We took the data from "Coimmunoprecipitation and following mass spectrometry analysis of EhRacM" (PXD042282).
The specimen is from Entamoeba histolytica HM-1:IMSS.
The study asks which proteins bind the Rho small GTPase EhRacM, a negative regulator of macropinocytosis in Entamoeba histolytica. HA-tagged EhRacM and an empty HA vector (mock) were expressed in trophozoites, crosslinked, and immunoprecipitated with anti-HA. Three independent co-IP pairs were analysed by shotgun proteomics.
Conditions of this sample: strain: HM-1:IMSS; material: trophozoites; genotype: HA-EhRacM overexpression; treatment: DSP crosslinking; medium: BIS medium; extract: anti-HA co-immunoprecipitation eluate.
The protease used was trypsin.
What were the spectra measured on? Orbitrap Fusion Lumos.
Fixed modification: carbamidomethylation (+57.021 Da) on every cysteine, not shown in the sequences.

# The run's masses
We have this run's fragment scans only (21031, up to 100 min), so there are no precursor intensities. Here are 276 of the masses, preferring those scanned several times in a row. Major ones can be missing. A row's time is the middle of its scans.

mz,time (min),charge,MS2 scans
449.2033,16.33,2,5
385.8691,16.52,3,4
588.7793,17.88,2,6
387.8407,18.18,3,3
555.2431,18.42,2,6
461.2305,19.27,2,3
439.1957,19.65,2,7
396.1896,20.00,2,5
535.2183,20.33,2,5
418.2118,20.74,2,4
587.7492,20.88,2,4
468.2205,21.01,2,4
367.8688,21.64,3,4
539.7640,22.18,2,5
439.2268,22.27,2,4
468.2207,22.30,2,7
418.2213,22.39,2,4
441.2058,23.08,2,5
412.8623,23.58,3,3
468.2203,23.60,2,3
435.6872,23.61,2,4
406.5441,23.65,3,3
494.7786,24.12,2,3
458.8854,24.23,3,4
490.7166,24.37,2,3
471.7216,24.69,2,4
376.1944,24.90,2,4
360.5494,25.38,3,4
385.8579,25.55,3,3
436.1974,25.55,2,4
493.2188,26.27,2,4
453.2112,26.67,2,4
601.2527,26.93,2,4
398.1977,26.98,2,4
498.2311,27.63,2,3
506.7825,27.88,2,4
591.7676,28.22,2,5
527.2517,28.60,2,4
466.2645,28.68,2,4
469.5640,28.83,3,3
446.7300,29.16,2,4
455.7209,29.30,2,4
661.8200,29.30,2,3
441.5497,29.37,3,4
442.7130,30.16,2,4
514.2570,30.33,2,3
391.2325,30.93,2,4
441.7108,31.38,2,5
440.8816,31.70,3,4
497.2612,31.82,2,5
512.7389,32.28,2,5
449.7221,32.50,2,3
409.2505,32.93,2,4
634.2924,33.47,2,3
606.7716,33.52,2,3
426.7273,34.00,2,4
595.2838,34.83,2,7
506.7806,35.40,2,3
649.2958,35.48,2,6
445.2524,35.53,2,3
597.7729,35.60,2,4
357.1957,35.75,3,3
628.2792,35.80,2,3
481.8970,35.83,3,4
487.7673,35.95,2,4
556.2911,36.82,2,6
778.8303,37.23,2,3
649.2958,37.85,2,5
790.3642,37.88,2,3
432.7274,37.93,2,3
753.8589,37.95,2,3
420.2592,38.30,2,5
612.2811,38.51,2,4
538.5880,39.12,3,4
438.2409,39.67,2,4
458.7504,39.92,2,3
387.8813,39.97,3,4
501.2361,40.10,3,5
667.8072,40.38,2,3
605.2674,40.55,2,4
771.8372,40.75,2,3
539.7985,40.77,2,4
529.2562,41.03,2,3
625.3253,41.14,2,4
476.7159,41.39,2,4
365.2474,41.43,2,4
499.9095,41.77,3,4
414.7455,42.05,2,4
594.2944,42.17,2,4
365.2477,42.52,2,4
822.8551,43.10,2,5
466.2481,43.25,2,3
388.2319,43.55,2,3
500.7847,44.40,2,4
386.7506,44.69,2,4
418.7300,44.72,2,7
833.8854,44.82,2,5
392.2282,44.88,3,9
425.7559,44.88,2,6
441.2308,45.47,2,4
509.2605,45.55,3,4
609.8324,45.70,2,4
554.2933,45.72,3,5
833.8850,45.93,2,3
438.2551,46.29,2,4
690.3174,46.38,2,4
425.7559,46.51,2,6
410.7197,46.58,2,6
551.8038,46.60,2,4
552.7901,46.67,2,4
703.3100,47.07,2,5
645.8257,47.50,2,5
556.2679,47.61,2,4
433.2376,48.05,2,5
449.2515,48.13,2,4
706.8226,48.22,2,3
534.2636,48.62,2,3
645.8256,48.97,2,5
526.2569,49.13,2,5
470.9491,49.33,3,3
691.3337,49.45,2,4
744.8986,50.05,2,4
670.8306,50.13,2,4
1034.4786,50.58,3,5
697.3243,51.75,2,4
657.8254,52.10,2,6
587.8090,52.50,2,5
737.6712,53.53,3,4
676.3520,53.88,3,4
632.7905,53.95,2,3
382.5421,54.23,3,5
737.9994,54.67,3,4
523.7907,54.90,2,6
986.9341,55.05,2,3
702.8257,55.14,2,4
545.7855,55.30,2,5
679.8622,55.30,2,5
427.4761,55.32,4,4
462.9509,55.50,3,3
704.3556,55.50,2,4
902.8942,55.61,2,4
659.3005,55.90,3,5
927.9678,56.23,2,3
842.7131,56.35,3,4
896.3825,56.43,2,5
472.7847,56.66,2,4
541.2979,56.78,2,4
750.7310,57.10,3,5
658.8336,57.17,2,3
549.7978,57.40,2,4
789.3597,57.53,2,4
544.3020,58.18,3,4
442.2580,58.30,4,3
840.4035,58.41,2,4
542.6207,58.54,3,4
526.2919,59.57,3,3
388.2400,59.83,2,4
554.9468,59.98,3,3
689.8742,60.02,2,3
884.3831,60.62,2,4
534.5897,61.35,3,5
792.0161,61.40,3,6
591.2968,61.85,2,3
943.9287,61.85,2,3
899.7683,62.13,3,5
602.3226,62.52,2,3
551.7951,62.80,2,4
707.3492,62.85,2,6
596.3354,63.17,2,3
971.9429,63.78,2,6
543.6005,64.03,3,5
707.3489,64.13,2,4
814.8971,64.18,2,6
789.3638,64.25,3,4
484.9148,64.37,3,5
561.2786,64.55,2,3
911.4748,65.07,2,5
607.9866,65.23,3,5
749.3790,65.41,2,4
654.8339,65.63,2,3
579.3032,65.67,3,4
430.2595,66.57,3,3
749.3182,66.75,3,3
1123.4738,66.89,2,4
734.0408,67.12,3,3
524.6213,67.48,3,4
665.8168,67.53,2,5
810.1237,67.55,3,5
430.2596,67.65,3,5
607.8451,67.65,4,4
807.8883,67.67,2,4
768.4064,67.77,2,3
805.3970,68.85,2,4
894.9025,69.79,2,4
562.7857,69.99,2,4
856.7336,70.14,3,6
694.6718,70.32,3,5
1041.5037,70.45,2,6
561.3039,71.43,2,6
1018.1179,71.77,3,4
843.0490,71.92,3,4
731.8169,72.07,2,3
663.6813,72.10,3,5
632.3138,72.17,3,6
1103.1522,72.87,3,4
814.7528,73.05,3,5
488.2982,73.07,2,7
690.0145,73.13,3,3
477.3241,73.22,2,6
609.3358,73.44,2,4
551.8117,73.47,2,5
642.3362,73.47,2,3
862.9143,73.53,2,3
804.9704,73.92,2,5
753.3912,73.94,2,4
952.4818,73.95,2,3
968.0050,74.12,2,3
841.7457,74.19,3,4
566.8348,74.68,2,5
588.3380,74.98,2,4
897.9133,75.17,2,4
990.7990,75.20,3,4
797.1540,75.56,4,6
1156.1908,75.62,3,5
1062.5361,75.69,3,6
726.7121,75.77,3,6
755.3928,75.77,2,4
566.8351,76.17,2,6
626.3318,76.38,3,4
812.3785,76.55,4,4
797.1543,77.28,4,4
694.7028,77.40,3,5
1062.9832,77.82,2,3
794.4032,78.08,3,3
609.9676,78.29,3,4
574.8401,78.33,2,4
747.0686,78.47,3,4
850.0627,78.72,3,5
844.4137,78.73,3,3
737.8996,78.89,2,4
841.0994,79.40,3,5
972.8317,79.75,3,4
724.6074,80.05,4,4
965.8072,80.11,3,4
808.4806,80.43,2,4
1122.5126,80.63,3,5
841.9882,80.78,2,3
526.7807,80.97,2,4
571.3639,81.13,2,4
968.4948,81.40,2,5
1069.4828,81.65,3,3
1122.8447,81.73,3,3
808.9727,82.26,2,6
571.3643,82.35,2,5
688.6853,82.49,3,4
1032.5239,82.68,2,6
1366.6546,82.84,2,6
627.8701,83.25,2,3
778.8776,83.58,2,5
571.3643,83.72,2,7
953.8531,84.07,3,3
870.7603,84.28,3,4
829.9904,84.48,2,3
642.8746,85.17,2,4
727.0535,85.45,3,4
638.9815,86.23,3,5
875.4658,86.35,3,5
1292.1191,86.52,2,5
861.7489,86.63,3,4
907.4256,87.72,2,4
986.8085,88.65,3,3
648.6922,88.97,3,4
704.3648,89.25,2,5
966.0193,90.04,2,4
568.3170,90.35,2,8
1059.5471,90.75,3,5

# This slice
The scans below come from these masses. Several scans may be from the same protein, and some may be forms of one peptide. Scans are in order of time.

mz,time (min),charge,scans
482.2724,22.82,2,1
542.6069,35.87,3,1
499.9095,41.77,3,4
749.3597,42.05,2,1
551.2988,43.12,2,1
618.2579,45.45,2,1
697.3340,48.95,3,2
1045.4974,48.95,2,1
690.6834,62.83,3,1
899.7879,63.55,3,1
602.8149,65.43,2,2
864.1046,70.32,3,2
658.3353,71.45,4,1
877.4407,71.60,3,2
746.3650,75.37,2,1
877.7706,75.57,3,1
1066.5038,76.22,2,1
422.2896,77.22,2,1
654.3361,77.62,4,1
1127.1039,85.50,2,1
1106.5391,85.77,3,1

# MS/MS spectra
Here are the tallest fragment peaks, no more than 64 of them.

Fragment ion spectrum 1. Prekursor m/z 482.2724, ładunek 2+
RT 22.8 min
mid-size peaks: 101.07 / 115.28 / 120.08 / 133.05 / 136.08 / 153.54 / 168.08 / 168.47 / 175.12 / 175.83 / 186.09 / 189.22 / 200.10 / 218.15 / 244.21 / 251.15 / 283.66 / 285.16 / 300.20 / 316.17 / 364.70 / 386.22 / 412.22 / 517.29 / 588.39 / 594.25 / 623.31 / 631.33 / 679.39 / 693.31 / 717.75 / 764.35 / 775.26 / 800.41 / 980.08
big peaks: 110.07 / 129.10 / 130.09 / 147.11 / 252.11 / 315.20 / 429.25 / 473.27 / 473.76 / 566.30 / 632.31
First choice: QGVLHNPAK
Match confidence: secure
Matched peaks: {"101.07": "a1", "110.07": "immonium H", "129.10": "y1-18", "130.09": "y1-17", "147.11": "y1", "168.08": "b2-18", "186.09": "b2", "218.15": "y2", "251.15": "internal LH", "252.11": "internal HN", "283.66": "y5^2", "285.16": "b3", "315.20": "y3", "316.17": "b6-18^2", "364.70": "b7-18^2", "412.22": "y4-17", "429.25": "y4", "473.27": "p-18^2", "473.76": "p-17^2", "517.29": "b5-18", "566.30": "y5", "631.33": "b6-18", "632.31": "b6-17", "679.39": "y6", "800.41": "b8-17"}

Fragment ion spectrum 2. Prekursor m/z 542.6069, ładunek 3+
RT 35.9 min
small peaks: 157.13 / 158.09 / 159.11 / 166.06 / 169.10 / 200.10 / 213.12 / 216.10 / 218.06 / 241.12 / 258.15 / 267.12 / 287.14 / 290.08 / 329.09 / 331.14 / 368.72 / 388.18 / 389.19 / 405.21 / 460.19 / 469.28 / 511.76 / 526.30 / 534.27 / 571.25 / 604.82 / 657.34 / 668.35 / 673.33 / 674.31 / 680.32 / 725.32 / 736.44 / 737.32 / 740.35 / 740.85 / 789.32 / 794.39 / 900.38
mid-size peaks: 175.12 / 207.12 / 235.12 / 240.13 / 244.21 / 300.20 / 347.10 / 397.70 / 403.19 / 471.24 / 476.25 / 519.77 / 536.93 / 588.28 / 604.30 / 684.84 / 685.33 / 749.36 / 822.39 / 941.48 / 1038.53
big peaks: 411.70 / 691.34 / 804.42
First choice: KECGLPHISQATER
Match confidence: secure
Matched peaks: {"158.09": "y1-17", "175.12": "y1", "200.10": "internal QA", "207.12": "internal PH-28", "216.10": "internal SQ", "218.06": "internal CG", "235.12": "internal PH", "240.13": "b2-18", "241.12": "b2-17", "258.15": "b2", "287.14": "y2-17", "290.08": "internal EC", "329.09": "internal ECG-18", "331.14": "internal CGL", "347.10": "internal ECG", "388.18": "y3-17", "403.19": "b7-17^2", "405.21": "y3", "411.70": "b7^2", "460.19": "internal ECGL", "471.24": "y8^2", "476.25": "y4", "511.76": "b9^2", "519.77": "y9^2", "536.93": "p-17^3", "571.25": "b5-17", "588.28": "b5", "604.30": "y5", "604.82": "y11^2", "657.34": "a6", "673.33": "y6-18", "674.31": "y6-17", "684.84": "y12^2", "685.33": "b6", "691.34": "y6", "740.35": "y13-18^2", "740.85": "y13-18^2 M+1", "749.36": "y13^2", "794.39": "a7", "804.42": "y7", "822.39": "b7", "941.48": "y8", "1038.53": "y9"}

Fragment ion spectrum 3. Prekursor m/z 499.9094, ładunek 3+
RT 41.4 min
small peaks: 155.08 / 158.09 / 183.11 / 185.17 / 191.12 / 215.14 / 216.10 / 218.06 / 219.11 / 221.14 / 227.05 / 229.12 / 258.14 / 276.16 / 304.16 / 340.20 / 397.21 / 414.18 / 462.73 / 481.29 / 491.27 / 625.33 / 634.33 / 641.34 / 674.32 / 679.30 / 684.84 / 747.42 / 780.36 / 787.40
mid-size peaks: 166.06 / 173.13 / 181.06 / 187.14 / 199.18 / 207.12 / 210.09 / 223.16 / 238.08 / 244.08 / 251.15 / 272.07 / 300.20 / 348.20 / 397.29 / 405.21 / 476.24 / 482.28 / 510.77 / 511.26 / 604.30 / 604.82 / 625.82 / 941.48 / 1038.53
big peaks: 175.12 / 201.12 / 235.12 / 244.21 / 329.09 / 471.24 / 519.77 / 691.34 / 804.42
Compared with scan 2, this peptide measures about 128.09 Da lighter. Recurring here: that scan's y6, y7, y8, y8^2, y9, y9^2, y11^2 and y12^2.
First choice: ECGLPHISQATER
Match confidence: secure
Matched peaks: {"158.09": "y1-17", "173.13": "internal IS-28", "175.12": "y1", "183.11": "internal IS-18", "201.12": "internal IS", "207.12": "internal PH-28", "216.10": "internal SQ", "218.06": "internal CG", "223.16": "internal HI-28", "235.12": "internal PH", "251.15": "internal HI", "272.07": "b2-18", "304.16": "y2", "329.09": "b3-18", "348.20": "internal LPH", "405.21": "y3", "462.73": "y8-17^2", "471.24": "y8^2", "476.24": "y4", "510.77": "y9-18^2", "511.26": "y9-17^2", "519.77": "y9^2", "604.30": "y5", "604.82": "y11^2", "634.33": "internal PHISQA", "674.32": "y6-17", "684.84": "y12^2", "691.34": "y6", "787.40": "y7-17", "804.42": "y7", "941.48": "y8", "1038.53": "y9"}

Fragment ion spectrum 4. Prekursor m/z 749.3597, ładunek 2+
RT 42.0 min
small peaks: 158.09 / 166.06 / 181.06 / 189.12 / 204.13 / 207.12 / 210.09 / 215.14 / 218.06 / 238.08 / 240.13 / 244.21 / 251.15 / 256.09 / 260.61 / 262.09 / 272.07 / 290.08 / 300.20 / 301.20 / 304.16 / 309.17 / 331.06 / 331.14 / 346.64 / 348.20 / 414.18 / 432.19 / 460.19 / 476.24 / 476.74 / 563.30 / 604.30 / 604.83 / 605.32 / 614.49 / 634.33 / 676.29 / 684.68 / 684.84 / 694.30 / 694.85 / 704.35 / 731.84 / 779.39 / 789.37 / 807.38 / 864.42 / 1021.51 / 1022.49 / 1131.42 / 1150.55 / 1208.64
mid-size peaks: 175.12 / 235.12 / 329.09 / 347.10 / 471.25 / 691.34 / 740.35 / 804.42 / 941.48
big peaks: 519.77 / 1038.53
The same neutral mass as scan 3, in a different charge state. The peaks in common include scan 3's y6, y7, y8, y8^2, y9, y9^2, y11^2 and y12^2.
First choice: ECGLPHISQATER
Match confidence: secure
Matched peaks: {"158.09": "y1-17", "175.12": "y1", "207.12": "internal PH-28", "218.06": "internal CG", "235.12": "internal PH", "251.15": "internal HI", "262.09": "a2", "272.07": "b2-18", "290.08": "b2", "304.16": "y2", "329.09": "b3-18", "331.14": "internal CGL", "347.10": "b3", "348.20": "internal LPH", "432.19": "a4", "460.19": "b4", "471.25": "y8^2", "476.24": "y4", "519.77": "y9^2", "563.30": "internal PHISQ", "604.30": "y5", "604.83": "y11^2", "634.33": "internal PHISQA", "676.29": "b6-18", "684.84": "y12^2", "691.34": "y6", "694.30": "b6", "740.35": "p-18^2", "779.39": "a7", "789.37": "b7-18", "804.42": "y7", "807.38": "b7", "941.48": "y8", "1021.51": "y9-17", "1038.53": "y9", "1208.64": "y11"}

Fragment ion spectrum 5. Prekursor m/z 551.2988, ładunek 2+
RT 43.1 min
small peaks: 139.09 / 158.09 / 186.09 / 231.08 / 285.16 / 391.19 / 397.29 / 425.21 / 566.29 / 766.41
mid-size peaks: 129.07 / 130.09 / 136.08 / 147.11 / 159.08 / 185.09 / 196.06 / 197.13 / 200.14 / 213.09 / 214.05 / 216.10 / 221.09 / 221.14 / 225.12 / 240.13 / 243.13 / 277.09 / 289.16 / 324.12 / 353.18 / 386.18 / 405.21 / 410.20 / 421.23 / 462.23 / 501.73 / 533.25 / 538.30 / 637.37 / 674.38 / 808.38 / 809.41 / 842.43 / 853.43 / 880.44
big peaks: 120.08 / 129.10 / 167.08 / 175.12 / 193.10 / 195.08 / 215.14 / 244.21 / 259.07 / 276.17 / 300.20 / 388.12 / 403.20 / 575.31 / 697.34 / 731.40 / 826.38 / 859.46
First choice: EIQGVIADTR
Match confidence: secure
Matched peaks: {"158.09": "y1-17", "175.12": "y1", "215.14": "a2", "225.12": "b2-18", "243.13": "b2", "276.17": "y2", "285.16": "internal QGV", "353.18": "b3-18", "391.19": "y3", "410.20": "b4-18", "421.23": "y8-18^2", "462.23": "y4", "575.31": "y5", "674.38": "y6", "731.40": "y7", "809.41": "b8-17", "842.43": "y8-17", "859.46": "y8"}

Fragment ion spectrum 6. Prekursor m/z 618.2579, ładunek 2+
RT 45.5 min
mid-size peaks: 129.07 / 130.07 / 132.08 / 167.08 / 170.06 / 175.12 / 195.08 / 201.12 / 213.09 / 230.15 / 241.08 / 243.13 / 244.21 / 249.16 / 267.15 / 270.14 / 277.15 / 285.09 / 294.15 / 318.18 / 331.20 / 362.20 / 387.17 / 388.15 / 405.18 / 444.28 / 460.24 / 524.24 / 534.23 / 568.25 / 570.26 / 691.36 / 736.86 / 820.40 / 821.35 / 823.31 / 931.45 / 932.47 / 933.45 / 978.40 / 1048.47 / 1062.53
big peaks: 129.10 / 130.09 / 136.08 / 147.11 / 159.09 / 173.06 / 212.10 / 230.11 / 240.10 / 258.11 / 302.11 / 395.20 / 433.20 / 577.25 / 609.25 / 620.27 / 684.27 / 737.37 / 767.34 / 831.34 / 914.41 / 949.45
First choice: QEFFCETM[Oxidation]K
Match confidence: secure
Matched peaks: {"129.10": "y1-18", "130.09": "y1-17", "147.11": "y1", "230.11": "a2", "230.15": "y2-64", "240.10": "b2-18", "241.08": "b2-17", "258.11": "b2", "294.15": "y2", "331.20": "y3-64", "387.17": "b3-18", "388.15": "b3-17", "395.20": "y3", "405.18": "b3", "460.24": "y4-64", "524.24": "y4", "534.23": "b4-18", "609.25": "p-18^2", "620.27": "y5-64", "684.27": "y5", "767.34": "y6-64", "823.31": "b6-18", "831.34": "y6", "914.41": "y7-64", "978.40": "y7"}
Looks chimeric with: SSLEESLESQK, 2+, precursor 618.80. Ions: y3 362.20, y6 691.36, y7 820.40, y8 949.45, y9 1062.53

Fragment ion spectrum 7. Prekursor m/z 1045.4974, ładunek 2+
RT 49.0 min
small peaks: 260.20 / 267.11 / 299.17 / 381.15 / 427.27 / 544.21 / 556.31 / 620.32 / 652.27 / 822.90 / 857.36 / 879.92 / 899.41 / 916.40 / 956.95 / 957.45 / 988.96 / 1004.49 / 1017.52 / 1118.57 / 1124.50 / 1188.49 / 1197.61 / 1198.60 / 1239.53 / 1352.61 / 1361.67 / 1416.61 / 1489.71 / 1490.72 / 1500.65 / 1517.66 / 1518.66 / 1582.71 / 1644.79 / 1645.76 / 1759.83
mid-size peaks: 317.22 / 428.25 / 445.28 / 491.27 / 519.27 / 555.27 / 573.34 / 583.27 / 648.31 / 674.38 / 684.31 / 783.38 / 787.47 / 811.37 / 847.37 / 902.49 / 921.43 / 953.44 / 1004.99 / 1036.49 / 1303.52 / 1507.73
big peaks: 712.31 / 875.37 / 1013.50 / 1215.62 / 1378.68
First choice: LAM[Oxidation]GGHEYPTDDLTQQGLK
Match confidence: secure
Matched peaks: {"260.20": "y2", "267.11": "internal HE", "299.17": "internal QGL", "317.22": "y3", "381.15": "internal GGHE", "427.27": "y4-18", "428.25": "y4-17", "445.28": "y4", "519.27": "b6-64", "555.27": "a6", "556.31": "y5-17", "573.34": "y5", "583.27": "b6", "648.31": "b7-64", "652.27": "b12^2", "674.38": "y6", "684.31": "a7", "712.31": "b7", "787.47": "y7", "811.37": "b8-64", "822.90": "y14^2", "847.37": "a8", "857.36": "b8-18", "875.37": "b8", "879.92": "y16^2", "902.49": "y8", "921.43": "y17-64^2", "953.44": "y17^2", "956.95": "y18-64^2", "957.45": "y18-64^2 M+1", "988.96": "y18^2", "1013.50": "p-64^2", "1017.52": "y9", "1036.49": "p-18^2", "1118.57": "y10", "1124.50": "b11-64", "1188.49": "b11", "1197.61": "y11-18", "1198.60": "y11-17", "1215.62": "y11", "1239.53": "b12-64", "1303.52": "b12", "1352.61": "b13-64", "1361.67": "y12-17", "1378.68": "y12", "1416.61": "b13", "1489.71": "y13-18", "1490.72": "y13-18 M+1", "1507.73": "y13", "1517.66": "b14", "1518.66": "b14 M+1", "1644.79": "y14"}

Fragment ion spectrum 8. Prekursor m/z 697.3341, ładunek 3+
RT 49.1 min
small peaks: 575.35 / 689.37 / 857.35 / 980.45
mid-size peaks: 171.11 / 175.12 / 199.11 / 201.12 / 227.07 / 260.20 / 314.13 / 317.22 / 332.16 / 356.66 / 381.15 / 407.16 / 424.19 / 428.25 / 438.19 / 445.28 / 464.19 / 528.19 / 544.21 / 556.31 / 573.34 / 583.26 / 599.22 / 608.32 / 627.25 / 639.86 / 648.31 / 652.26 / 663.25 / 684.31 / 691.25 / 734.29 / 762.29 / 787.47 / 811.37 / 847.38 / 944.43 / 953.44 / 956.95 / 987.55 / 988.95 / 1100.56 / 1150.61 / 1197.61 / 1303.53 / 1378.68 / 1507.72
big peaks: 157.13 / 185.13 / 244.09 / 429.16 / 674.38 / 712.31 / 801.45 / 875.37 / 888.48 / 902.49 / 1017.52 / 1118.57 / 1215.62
Same neutral mass as scan 7, in a different charge state and at about the same time. The peaks in common include that scan's y8, y9, y10, y11, y12, y13, y17^2 and y18^2.
First choice: LAM[Oxidation]GGHEYPTDDLTQQGLK
Match confidence: secure
Matched peaks: {"157.13": "a2", "171.11": "internal GL", "185.13": "b2", "199.11": "internal PT", "260.20": "y2", "314.13": "internal PTD", "317.22": "y3", "332.16": "b3", "356.66": "b7^2", "381.15": "internal GGHE", "428.25": "y4-17", "429.16": "internal PTDD", "438.19": "b8^2", "445.28": "y4", "556.31": "y5-17", "573.34": "y5", "583.26": "b6", "608.32": "y11^2", "648.31": "b7-64", "652.26": "b12^2", "674.38": "y6", "684.31": "a7", "712.31": "b7", "787.47": "y7", "811.37": "b8-64", "847.38": "a8", "875.37": "b8", "902.49": "y8", "944.43": "y17-18^2", "953.44": "y17^2", "956.95": "y18-64^2", "980.45": "y18-17^2", "988.95": "y18^2", "1017.52": "y9", "1100.56": "y10-18", "1118.57": "y10", "1197.61": "y11-18", "1215.62": "y11", "1303.53": "b12", "1378.68": "y12", "1507.72": "y13"}

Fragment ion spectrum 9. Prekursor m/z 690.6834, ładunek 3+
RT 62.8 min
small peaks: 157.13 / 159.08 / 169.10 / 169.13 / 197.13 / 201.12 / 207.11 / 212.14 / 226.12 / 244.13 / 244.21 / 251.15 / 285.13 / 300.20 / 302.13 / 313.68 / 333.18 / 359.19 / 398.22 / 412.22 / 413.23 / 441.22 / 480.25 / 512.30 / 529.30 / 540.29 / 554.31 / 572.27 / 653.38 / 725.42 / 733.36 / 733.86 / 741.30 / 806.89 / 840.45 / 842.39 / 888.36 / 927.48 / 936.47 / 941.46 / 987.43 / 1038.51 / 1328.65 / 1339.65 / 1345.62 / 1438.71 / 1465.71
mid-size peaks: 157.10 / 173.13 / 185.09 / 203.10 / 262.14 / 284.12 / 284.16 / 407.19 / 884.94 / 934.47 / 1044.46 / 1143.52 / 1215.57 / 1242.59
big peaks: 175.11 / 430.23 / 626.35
First choice: TTVGVFHICQSDVPVPADK
Match confidence: secure
Matched peaks: {"157.10": "internal VG", "169.10": "internal PA", "169.13": "internal VP-28", "173.13": "internal TV-28", "175.11": "a2", "185.09": "b2-18", "197.13": "internal VP", "201.12": "internal TV", "203.10": "b2", "244.13": "y2-18", "251.15": "internal HI", "262.14": "y2", "284.12": "internal PAD", "284.16": "b3-18", "285.13": "internal FH", "302.13": "internal SDV", "313.68": "y6^2", "333.18": "y3", "359.19": "b4", "398.22": "internal FHI", "412.22": "y4-18", "430.23": "y4", "441.22": "internal GVFH", "480.25": "internal PVPAD", "529.30": "y5", "626.35": "y6", "725.42": "y7", "733.36": "y13^2", "733.86": "y13^2 M+1", "806.89": "y14^2", "840.45": "y8", "884.94": "y16^2", "927.48": "y9", "934.47": "y17^2", "1038.51": "y10-17", "1215.57": "y11", "1328.65": "y12", "1345.62": "b12", "1465.71": "y13"}

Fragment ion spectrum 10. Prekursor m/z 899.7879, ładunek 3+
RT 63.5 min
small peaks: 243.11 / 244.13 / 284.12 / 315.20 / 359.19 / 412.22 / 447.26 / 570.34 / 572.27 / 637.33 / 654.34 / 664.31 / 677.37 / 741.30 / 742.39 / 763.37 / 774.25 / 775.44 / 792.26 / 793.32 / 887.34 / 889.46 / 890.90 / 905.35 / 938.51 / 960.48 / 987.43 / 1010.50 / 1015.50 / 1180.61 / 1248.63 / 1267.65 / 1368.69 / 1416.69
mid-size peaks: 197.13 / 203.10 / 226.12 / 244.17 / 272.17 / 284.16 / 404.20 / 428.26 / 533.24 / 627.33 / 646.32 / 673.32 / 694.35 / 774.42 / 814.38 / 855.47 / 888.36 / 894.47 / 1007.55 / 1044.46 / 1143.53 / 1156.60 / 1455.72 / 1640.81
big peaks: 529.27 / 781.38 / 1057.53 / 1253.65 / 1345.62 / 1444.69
Relative to scan 9, the neutral mass is about 627.31 Da heavier. Recurring here: scan 9's b2, b4 and b12. Moved by the same mass, divided by the ion's charge: scan 9's y3 to 960.48 (y8 here), y4 to 1057.53 (y9 here), y5 to 1156.60 (y10 here), y6 to 1253.65 (y11 here), y6^2 to 627.33 (y11^2 here).
First choice: TTVGVFHICQSDVPVPADKIECPK
Match confidence: secure
Matched peaks: {"197.13": "internal VP", "203.10": "b2", "244.13": "internal DK", "244.17": "y2", "284.12": "internal PAD", "284.16": "b3-18", "359.19": "b4", "404.20": "y3", "412.22": "internal PADK", "529.27": "y9^2", "533.24": "y4", "627.33": "y11^2", "646.32": "y5", "654.34": "internal PADKIE", "664.31": "b12-18^2", "673.32": "b12^2", "742.39": "b7", "774.42": "y6", "855.47": "b8", "960.48": "y8", "1015.50": "b9", "1057.53": "y9", "1156.60": "y10", "1253.65": "y11", "1345.62": "b12", "1416.69": "a13", "1444.69": "b13", "1640.81": "b15"}

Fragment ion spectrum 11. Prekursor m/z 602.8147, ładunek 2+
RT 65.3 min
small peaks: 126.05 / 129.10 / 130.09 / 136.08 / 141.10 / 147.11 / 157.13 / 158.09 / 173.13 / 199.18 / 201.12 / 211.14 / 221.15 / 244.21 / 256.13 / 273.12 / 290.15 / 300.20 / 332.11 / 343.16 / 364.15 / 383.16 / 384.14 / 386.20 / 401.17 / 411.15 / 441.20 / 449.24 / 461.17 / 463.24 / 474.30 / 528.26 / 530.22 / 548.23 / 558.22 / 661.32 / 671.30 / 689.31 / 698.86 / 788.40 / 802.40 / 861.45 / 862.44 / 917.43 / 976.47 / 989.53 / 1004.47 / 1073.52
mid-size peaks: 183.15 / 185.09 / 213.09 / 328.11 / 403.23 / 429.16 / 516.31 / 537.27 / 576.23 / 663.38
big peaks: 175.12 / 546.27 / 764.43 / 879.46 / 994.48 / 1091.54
First choice: IPDDTFILDR
Match confidence: secure
Matched peaks: {"158.09": "y1-17", "175.12": "y1", "183.15": "a2", "185.09": "internal PD-28", "211.14": "b2", "213.09": "internal PD", "273.12": "y2-17", "290.15": "y2", "328.11": "internal PDD", "332.11": "internal DDT", "364.15": "internal DTF", "386.20": "y3-17", "403.23": "y3", "429.16": "internal PDDT", "441.20": "b4", "516.31": "y4", "537.27": "y9-18^2", "546.27": "y9^2", "576.23": "internal PDDTF", "661.32": "a6", "663.38": "y5", "671.30": "b6-18", "689.31": "b6", "764.43": "y6", "802.40": "b7", "861.45": "y7-18", "862.44": "y7-17", "879.46": "y7", "976.47": "y8-18", "994.48": "y8", "1073.52": "y9-18", "1091.54": "y9"}

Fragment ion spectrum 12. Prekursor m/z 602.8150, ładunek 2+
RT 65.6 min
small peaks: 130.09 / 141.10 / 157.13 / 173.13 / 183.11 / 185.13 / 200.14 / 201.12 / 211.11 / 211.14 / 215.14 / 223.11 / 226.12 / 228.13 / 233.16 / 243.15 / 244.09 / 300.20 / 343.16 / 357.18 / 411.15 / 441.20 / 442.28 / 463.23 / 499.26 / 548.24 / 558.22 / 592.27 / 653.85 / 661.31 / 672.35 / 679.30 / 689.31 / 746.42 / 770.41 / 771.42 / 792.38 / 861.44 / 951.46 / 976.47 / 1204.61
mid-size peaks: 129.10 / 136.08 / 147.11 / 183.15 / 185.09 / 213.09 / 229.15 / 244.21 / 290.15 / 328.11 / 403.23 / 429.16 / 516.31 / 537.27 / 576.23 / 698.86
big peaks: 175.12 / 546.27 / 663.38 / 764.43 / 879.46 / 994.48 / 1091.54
The same precursor as scan 11 and at about the same time. Shared peaks include that scan's y3, y4, y5, y6, y7, y8, y9 and y9^2.
First choice: IPDDTFILDR
Match confidence: secure
Matched peaks: {"175.12": "y1", "183.15": "a2", "185.09": "internal PD-28", "211.14": "b2", "213.09": "internal PD", "290.15": "y2", "328.11": "internal PDD", "403.23": "y3", "429.16": "internal PDDT", "441.20": "b4", "516.31": "y4", "537.27": "y9-18^2", "546.27": "y9^2", "576.23": "internal PDDTF", "663.38": "y5", "689.31": "b6", "746.42": "y6-18", "764.43": "y6", "861.44": "y7-18", "879.46": "y7", "976.47": "y8-18", "994.48": "y8", "1091.54": "y9"}

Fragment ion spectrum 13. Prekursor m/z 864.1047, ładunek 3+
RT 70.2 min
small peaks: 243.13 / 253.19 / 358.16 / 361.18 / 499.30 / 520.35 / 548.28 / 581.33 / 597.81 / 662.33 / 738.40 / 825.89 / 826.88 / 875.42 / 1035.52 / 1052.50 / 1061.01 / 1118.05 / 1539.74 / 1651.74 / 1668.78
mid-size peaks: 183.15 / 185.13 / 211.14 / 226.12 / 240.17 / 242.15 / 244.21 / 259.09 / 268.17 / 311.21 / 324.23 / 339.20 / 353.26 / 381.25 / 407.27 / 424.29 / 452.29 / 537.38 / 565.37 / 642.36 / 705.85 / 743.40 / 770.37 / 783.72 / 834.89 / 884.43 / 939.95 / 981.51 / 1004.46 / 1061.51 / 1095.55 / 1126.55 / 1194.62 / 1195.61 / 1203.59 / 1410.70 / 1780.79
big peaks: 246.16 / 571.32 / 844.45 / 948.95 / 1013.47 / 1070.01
First choice: LAGPLLEEVEESEVNHTTAPIDAR
Match confidence: secure
Matched peaks: {"183.15": "internal PL-28", "185.13": "b2", "211.14": "internal PL", "226.12": "internal AGP", "242.15": "b3", "243.13": "internal LE", "246.16": "y2", "259.09": "internal EE", "268.17": "internal GPL", "311.21": "a4", "324.23": "internal PLL", "339.20": "b4", "358.16": "internal EEV", "361.18": "y3", "381.25": "internal GPLL", "424.29": "a5", "452.29": "b5", "537.38": "a6", "548.28": "y10^2", "565.37": "b6", "571.32": "y5", "597.81": "y11^2", "642.36": "y6", "662.33": "y12^2", "705.85": "y13^2", "743.40": "y7", "770.37": "y14^2", "783.72": "y21^3", "825.89": "y15-18^2", "834.89": "y15^2", "844.45": "y8", "875.42": "y16-18^2", "884.43": "y16^2", "939.95": "y17-18^2", "948.95": "y17^2", "981.51": "y9", "1004.46": "y18-18^2", "1013.47": "y18^2", "1061.01": "y19-18^2", "1061.51": "y19-17^2", "1070.01": "y19^2", "1095.55": "y10", "1118.05": "y20-17^2", "1126.55": "y20^2", "1194.62": "y11", "1203.59": "y22^2", "1410.70": "y13", "1539.74": "y14", "1651.74": "y15-17", "1668.78": "y15"}

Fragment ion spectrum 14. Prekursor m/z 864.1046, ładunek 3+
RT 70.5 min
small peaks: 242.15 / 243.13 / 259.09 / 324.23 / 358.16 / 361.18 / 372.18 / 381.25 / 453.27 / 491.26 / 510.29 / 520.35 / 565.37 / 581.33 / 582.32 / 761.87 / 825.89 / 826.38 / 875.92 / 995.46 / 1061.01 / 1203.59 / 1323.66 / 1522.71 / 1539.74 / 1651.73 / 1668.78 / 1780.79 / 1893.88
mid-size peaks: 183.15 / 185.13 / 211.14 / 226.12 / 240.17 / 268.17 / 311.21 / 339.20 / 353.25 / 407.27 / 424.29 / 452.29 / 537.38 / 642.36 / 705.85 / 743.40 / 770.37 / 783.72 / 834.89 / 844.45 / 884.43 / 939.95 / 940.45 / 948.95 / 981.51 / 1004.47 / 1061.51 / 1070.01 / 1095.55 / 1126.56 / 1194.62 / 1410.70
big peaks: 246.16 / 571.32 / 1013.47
The same precursor as scan 13 and at about the same time. Recurring here: that scan's y15^2, y16^2, y17^2, y18^2, y19^2, y20^2, y21^3 and y22^2.
First choice: LAGPLLEEVEESEVNHTTAPIDAR
Match confidence: secure
Matched peaks: {"183.15": "internal PL-28", "185.13": "b2", "211.14": "internal PL", "226.12": "internal AGP", "242.15": "b3", "243.13": "internal LE", "246.16": "y2", "259.09": "internal EE", "268.17": "internal GPL", "311.21": "a4", "324.23": "internal PLL", "339.20": "b4", "358.16": "internal EEV", "361.18": "y3", "372.18": "internal LEE", "381.25": "internal GPLL", "424.29": "a5", "452.29": "b5", "453.27": "internal PLLE", "491.26": "y9^2", "537.38": "a6", "565.37": "b6", "571.32": "y5", "582.32": "internal PLLEE", "642.36": "y6", "705.85": "y13^2", "743.40": "y7", "761.87": "y14-17^2", "770.37": "y14^2", "783.72": "y21^3", "825.89": "y15-18^2", "826.38": "y15-17^2", "834.89": "y15^2", "844.45": "y8", "875.92": "y16-17^2", "884.43": "y16^2", "939.95": "y17-18^2", "940.45": "y17-18^2 M+1", "948.95": "y17^2", "981.51": "y9", "1004.47": "y18-18^2", "1013.47": "y18^2", "1061.01": "y19-18^2", "1061.51": "y19-17^2", "1070.01": "y19^2", "1095.55": "y10", "1126.56": "y20^2", "1194.62": "y11", "1203.59": "y22^2", "1323.66": "y12", "1410.70": "y13", "1522.71": "y14-17", "1539.74": "y14", "1668.78": "y15"}

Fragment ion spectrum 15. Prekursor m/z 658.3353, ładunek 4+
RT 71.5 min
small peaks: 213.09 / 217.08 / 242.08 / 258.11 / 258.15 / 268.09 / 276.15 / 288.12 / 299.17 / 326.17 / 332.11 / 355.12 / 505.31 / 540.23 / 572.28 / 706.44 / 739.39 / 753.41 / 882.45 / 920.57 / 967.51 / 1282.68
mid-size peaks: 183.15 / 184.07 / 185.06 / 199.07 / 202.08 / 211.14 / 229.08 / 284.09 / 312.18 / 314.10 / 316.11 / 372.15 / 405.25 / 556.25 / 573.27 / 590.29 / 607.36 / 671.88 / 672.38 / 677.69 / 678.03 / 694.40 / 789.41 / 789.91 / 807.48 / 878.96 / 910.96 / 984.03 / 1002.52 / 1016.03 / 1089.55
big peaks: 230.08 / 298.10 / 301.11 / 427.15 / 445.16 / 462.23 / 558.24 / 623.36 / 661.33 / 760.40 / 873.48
First choice: NDAALDPLGWTGHSGM[Oxidation]AILAPHLTR
Match confidence: secure
Matched peaks: {"202.08": "a2", "230.08": "b2", "258.11": "internal DAA", "284.09": "b3-17", "301.11": "b3", "312.18": "y5^2", "326.17": "internal LDP", "355.12": "b4-17", "372.15": "b4", "623.36": "y5", "677.69": "y19^3", "678.03": "y19^3 M+1", "694.40": "y6", "789.41": "y15^2", "789.91": "y15^2 M+1", "807.48": "y7", "878.96": "y17-64^2", "882.45": "y16^2", "910.96": "y17^2", "920.57": "y8", "967.51": "y18^2", "984.03": "y19-64^2", "1016.03": "y19^2", "1282.68": "y12"}

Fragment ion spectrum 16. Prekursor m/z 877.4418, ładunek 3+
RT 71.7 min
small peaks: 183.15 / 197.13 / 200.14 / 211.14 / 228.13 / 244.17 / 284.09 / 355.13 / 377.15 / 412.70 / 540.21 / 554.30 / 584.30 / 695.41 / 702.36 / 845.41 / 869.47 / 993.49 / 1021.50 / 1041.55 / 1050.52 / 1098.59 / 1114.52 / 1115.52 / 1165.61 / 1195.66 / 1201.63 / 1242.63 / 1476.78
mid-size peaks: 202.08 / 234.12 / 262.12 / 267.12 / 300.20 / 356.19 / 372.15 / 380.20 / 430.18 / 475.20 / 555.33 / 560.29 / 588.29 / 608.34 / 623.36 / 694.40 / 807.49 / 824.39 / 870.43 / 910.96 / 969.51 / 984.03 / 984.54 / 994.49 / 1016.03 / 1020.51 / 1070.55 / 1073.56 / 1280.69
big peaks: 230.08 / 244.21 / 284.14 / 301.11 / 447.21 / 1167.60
Same neutral mass as scan 15, in a different charge state and at about the same time. The peaks in common include that scan's b2, b3, b4, y5, y6, y7, y17^2 and y19^2.
First choice: NDAALDPLGWTGHSGM[Oxidation]AILAPHLTR
Match confidence: probable
Matched peaks: {"202.08": "a2", "230.08": "b2", "284.09": "b3-17", "301.11": "b3", "355.13": "b4-17", "372.15": "b4", "623.36": "y5", "694.40": "y6", "807.49": "y7", "910.96": "y17^2", "984.03": "y19-64^2", "984.54": "y19-64^2 M+1", "1016.03": "y19^2", "1041.55": "y20-64^2", "1073.56": "y20^2", "1165.61": "y22^2", "1195.66": "y11", "1476.78": "y14"}

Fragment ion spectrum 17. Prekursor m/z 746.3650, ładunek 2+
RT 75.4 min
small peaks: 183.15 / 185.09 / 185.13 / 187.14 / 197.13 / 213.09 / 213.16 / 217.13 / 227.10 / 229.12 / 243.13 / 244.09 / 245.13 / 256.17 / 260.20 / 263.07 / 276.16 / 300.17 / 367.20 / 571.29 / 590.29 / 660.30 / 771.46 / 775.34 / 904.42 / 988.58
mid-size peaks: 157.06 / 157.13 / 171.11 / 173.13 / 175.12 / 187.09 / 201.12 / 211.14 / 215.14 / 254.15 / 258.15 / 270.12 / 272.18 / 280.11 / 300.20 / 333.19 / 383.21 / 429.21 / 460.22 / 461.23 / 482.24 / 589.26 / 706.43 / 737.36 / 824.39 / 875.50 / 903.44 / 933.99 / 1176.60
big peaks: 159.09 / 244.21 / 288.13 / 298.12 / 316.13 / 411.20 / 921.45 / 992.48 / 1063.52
First choice: EWLAAPSFQEWK
Match confidence: secure
Matched peaks: {"157.13": "internal LA-28", "159.09": "immonium W", "185.09": "internal PS", "185.13": "internal LA", "256.17": "internal LAA", "272.18": "internal WL-28", "288.13": "a2", "298.12": "b2-18", "300.17": "internal WL", "316.13": "b2", "333.19": "y2", "411.20": "b3-18", "429.21": "b3", "460.22": "internal PSFQ", "461.23": "y7^2", "482.24": "b4-18", "571.29": "b5", "589.26": "internal PSFQE", "590.29": "y4", "737.36": "y5", "775.34": "internal PSFQEW", "824.39": "y6", "903.44": "y7-18", "904.42": "y7-17", "921.45": "y7", "992.48": "y8", "1063.52": "y9", "1176.60": "y10"}

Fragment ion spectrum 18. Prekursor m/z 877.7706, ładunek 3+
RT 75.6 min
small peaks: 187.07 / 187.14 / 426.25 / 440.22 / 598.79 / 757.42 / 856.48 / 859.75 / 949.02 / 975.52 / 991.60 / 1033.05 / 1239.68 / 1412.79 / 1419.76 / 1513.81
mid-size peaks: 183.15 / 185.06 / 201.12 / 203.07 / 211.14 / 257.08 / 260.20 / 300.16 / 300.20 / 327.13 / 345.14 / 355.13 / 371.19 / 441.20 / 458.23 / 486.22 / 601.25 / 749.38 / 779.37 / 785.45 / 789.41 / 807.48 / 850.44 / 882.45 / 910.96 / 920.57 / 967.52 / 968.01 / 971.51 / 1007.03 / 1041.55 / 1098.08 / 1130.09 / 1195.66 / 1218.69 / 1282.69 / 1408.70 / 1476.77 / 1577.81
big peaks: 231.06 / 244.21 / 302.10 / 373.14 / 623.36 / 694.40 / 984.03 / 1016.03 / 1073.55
Relative to scan 15, the neutral mass is about 0.98 Da heavier. Recurring here: scan 15's y7, y8, y12, y15^2, y16^2, y17^2, y18^2 and y19^2. Moved by the same mass: scan 15's b2 to 231.06, b3 to 302.10, b4 to 373.14.
First choice: N[Deamidated]DAALDPLGWTGHSGM[Oxidation]AILAPHLTR
Match confidence: secure
Matched peaks: {"183.15": "internal PL-28", "187.07": "internal DA", "203.07": "a2", "211.14": "internal PL", "231.06": "b2", "300.16": "internal ALD", "302.10": "b3", "345.14": "a4", "355.13": "b4-18", "371.19": "internal DAAL", "373.14": "b4", "458.23": "a5", "486.22": "b5", "601.25": "b6", "623.36": "y5", "694.40": "y6", "757.42": "y15-64^2", "789.41": "y15^2", "807.48": "y7", "882.45": "y16^2", "910.96": "y17^2", "920.57": "y8", "967.52": "y18^2", "984.03": "y19-64^2", "991.60": "y9", "1007.03": "y19-18^2", "1016.03": "y19^2", "1041.55": "y20-64^2", "1073.55": "y20^2", "1098.08": "y21-64^2", "1130.09": "y21^2", "1195.66": "y11", "1218.69": "y12-64", "1282.69": "y12", "1419.76": "y13", "1476.77": "y14", "1577.81": "y15"}

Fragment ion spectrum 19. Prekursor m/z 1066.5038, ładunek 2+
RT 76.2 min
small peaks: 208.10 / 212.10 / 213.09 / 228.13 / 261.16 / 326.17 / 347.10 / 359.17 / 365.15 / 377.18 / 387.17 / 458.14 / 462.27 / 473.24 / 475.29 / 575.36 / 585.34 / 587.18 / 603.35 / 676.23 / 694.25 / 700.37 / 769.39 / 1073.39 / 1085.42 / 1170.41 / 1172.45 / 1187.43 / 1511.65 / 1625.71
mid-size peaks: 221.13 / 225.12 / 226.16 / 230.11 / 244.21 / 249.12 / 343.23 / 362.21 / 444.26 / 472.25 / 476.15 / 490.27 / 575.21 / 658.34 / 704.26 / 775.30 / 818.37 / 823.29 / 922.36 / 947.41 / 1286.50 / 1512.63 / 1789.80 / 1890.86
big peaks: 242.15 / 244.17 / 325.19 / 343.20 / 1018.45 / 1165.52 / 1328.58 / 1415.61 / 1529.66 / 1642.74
First choice: LQTFLNSYFAECGEEVPK
Match confidence: secure
Matched peaks: {"212.10": "internal QT-18", "221.13": "internal TF-28", "225.12": "b2-17", "226.16": "y2-18", "228.13": "internal LN", "230.11": "internal QT", "242.15": "b2", "244.17": "y2", "249.12": "internal TF", "261.16": "internal FL", "325.19": "b3-18", "326.17": "b3-17", "343.20": "b3", "343.23": "y3", "347.10": "internal ECG", "359.17": "internal QTF-18", "362.21": "internal TFL", "365.15": "internal NSY", "377.18": "internal QTF", "462.27": "a4", "472.25": "b4-18", "473.24": "b4-17", "476.15": "internal ECGE", "490.27": "b4", "575.36": "a5", "585.34": "b5-18", "603.35": "b5", "658.34": "y6", "700.37": "b6-17", "818.37": "y7", "947.41": "y8", "1018.45": "y9", "1165.52": "y10", "1328.58": "y11", "1415.61": "y12", "1511.65": "y13-18", "1512.63": "y13-17", "1529.66": "y13", "1625.71": "y14-17", "1642.74": "y14", "1890.86": "y16"}

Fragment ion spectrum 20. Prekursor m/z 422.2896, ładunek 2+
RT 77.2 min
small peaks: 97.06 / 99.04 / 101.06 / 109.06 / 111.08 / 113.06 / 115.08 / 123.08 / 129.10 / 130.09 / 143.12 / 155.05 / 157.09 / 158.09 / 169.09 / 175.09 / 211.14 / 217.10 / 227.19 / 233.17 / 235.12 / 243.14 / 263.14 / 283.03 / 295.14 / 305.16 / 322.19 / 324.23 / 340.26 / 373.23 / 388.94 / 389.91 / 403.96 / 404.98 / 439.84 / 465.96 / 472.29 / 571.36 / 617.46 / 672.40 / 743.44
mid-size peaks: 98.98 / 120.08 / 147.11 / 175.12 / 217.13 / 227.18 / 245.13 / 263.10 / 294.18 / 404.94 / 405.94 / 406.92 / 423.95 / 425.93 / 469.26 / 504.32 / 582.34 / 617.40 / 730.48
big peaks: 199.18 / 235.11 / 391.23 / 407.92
First choice: LLLLPFK
Match confidence: secure
Matched peaks: {"120.08": "immonium F", "129.10": "y1-18", "130.09": "y1-17", "147.11": "y1", "199.18": "a2", "211.14": "internal LP", "217.13": "internal PF-28", "227.18": "b2", "245.13": "internal PF", "294.18": "y2", "324.23": "internal LLP", "340.26": "b3", "373.23": "y3-18", "391.23": "y3", "504.32": "y4", "617.40": "y5", "730.48": "y6"}

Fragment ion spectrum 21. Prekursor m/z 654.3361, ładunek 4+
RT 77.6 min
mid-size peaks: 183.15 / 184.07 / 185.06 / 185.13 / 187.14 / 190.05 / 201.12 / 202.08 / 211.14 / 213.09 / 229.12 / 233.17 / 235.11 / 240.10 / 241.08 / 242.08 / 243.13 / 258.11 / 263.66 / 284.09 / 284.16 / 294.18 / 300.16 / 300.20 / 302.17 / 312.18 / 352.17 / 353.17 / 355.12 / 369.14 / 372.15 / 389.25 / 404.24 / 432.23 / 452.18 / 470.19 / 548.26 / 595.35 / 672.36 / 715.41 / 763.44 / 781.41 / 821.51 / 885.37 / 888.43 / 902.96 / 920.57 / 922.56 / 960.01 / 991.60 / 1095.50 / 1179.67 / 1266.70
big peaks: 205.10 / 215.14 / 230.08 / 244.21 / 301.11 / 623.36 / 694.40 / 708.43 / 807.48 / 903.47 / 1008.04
Against scan 16, this peptide measures about 15.99 Da lighter. The peaks in common include scan 16's b2, b3, b4, y5, y6 and y7. Moved by the same mass, divided by the ion's charge: that scan's y11 to 1179.67, y17^2 to 902.96, y19^2 to 1008.04.
First choice: NDAALDPLGWTGHSGMAILAPHLTR
Match confidence: secure
Matched peaks: {"183.15": "internal PL-28", "185.13": "internal AL", "187.14": "internal LT-28", "201.12": "internal LD-28", "202.08": "a2", "211.14": "internal PL", "213.09": "internal DP", "215.14": "internal LT", "229.12": "internal LD", "230.08": "b2", "258.11": "internal DAA", "263.66": "y4^2", "284.09": "b3-17", "300.16": "internal ALD", "301.11": "b3", "312.18": "y5^2", "355.12": "b4-17", "372.15": "b4", "389.25": "y3", "404.24": "y7^2", "623.36": "y5", "672.36": "y19^3", "694.40": "y6", "781.41": "y15^2", "807.48": "y7", "902.96": "y17^2", "903.47": "y17^2 M+1", "920.57": "y8", "991.60": "y9", "1008.04": "y19^2", "1179.67": "y11", "1266.70": "y12"}

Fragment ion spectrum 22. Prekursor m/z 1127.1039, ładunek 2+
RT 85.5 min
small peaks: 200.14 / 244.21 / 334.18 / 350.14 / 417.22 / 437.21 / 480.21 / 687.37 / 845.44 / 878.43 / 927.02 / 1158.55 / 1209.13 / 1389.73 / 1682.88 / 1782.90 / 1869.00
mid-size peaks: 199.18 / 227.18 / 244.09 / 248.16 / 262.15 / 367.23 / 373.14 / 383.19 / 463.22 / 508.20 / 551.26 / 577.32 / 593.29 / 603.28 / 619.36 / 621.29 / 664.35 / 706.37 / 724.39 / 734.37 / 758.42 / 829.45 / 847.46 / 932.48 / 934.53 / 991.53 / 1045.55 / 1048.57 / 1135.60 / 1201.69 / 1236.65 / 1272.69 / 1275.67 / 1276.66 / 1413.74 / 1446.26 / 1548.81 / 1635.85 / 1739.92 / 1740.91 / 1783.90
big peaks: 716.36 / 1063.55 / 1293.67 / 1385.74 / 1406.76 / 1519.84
First choice: IIGTEGYIIGTSNPIFSELTK
Match confidence: secure
Matched peaks: {"199.18": "a2", "227.18": "b2", "248.16": "y2", "334.18": "internal GYI", "350.14": "internal EGY", "367.23": "b4-18", "463.22": "internal EGYI", "577.32": "y5", "687.37": "internal PIFSEL", "706.37": "y6-18", "716.36": "b7-18", "724.39": "y6", "734.37": "b7", "829.45": "b8-18", "847.46": "b8", "934.53": "y8", "1048.57": "y9", "1135.60": "y10", "1236.65": "y11", "1275.67": "y12-18", "1276.66": "y12-17", "1293.67": "y12", "1389.73": "y13-17", "1406.76": "y13", "1519.84": "y14", "1682.88": "y15", "1739.92": "y16"}

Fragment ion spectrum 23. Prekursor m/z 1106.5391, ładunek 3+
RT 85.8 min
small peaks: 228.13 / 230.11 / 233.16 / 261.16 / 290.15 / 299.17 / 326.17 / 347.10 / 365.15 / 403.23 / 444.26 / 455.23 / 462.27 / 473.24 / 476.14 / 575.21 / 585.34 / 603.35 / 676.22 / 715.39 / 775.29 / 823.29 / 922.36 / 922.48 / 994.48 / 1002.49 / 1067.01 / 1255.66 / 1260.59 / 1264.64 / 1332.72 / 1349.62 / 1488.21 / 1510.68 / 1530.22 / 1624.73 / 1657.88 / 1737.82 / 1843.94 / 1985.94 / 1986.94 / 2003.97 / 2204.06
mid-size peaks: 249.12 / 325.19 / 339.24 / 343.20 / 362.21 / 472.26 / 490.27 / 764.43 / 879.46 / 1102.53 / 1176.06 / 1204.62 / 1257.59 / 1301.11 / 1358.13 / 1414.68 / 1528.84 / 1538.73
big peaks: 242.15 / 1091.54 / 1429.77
Compared with scan 19, the neutral mass is about 1185.60 Da heavier. The peaks in common include that scan's b2, b3, b4 and b5. Moved by the same mass: that scan's y2 to 1429.77 (y12 here), y3 to 1528.84 (y13 here), y6 to 1843.94 (y16 here), y7 to 2003.97 (y17 here), y9 to 2204.06 (y19 here).
First choice: LQTFLNSYFAECGEEVPKIPDDTFILDR
Match confidence: secure
Matched peaks: {"228.13": "internal LN", "230.11": "internal QT", "233.16": "internal FL-28", "242.15": "b2", "249.12": "internal TF", "261.16": "internal FL", "290.15": "y2", "325.19": "b3-18", "326.17": "b3-17", "339.24": "internal PKI", "343.20": "b3", "347.10": "internal ECG", "362.21": "internal TFL", "365.15": "internal NSY", "403.23": "y3", "462.27": "a4", "472.26": "b4-18", "473.24": "b4-17", "476.14": "internal ECGE", "490.27": "b4", "585.34": "b5-18", "603.35": "b5", "715.39": "y12^2", "764.43": "y6", "879.46": "y7", "922.48": "y16^2", "994.48": "y8", "1002.49": "y17^2", "1067.01": "y18^2", "1091.54": "y9", "1102.53": "y19^2", "1176.06": "y20^2", "1204.62": "y10", "1257.59": "y21^2", "1301.11": "y22^2", "1332.72": "y11", "1349.62": "y23-17^2", "1358.13": "y23^2", "1414.68": "y24^2", "1429.77": "y12", "1488.21": "y25^2", "1528.84": "y13", "1530.22": "y26-17^2", "1538.73": "y26^2", "1657.88": "y14", "1843.94": "y16", "1986.94": "y17-17", "2003.97": "y17", "2204.06": "y19"}

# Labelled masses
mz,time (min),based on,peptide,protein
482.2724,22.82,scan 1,QGVLHNPAK,PEPCK2 (or a close relative)
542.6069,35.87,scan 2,KECGLPHISQATER,PEPCK2 (or a close relative)
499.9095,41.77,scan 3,ECGLPHISQATER,PEPCK2 (or a close relative)
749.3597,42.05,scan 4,ECGLPHISQATER,PEPCK2 (or a close relative)
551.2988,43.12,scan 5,EIQGVIADTR,UDENN domain-containing protein (C4M6N0)
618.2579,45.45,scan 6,QEFFCETM[Oxidation]K,PEPCK2 (or a close relative)
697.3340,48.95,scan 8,LAM[Oxidation]GGHEYPTDDLTQQGLK,PEPCK2 (or a close relative)
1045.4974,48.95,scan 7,LAM[Oxidation]GGHEYPTDDLTQQGLK,PEPCK2 (or a close relative)
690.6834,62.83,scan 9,TTVGVFHICQSDVPVPADK,PEPCK2 (or a close relative)
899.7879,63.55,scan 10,TTVGVFHICQSDVPVPADKIECPK,PEPCK2 (or a close relative)
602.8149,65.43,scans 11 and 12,IPDDTFILDR,PEPCK2 (or a close relative)
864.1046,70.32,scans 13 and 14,LAGPLLEEVEESEVNHTTAPIDAR,PEPCK2 (or a close relative)
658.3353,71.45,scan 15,NDAALDPLGWTGHSGM[Oxidation]AILAPHLTR,PEPCK2 (or a close relative)
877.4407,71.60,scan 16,NDAALDPLGWTGHSGM[Oxidation]AILAPHLTR,PEPCK2 (or a close relative)
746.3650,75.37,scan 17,EWLAAPSFQEWK,UDENN domain-containing protein (C4M6N0)
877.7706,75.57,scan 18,N[Deamidated]DAALDPLGWTGHSGM[Oxidation]AILAPHLTR,PEPCK2 (or a close relative)
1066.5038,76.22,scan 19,LQTFLNSYFAECGEEVPK,PEPCK2 (or a close relative)
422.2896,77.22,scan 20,LLLLPFK,UDENN domain-containing protein (C4M6N0)
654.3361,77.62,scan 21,NDAALDPLGWTGHSGMAILAPHLTR,PEPCK2 (or a close relative)
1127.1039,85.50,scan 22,IIGTEGYIIGTSNPIFSELTK,UDENN domain-containing protein (C4M6N0)
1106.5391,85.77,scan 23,LQTFLNSYFAECGEEVPKIPDDTFILDR,PEPCK2 (or a close relative)

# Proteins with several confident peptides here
- Scans 1, 2, 3, 4, 6, 7, 8, 9, 10, 11, 12, 13, 14, 15, 16, 18, 19, 21 and 23: 12 peptides of PPi-type phosphoenolpyruvate carboxykinase 2 (PEPCK2, C4M1E4). These scans cover residues 26-96, 110-118, 124-132, 136-159, 250-274 and 278-291 of its 1153 residues. Each could also come from a close relative.
- Scans 5, 17, 20 and 22: 4 peptides of UDENN domain-containing protein (EHI_161870, C4M6N0). These scans cover residues 137-143, 205-225, 243-252 and 318-329 of its 412 residues.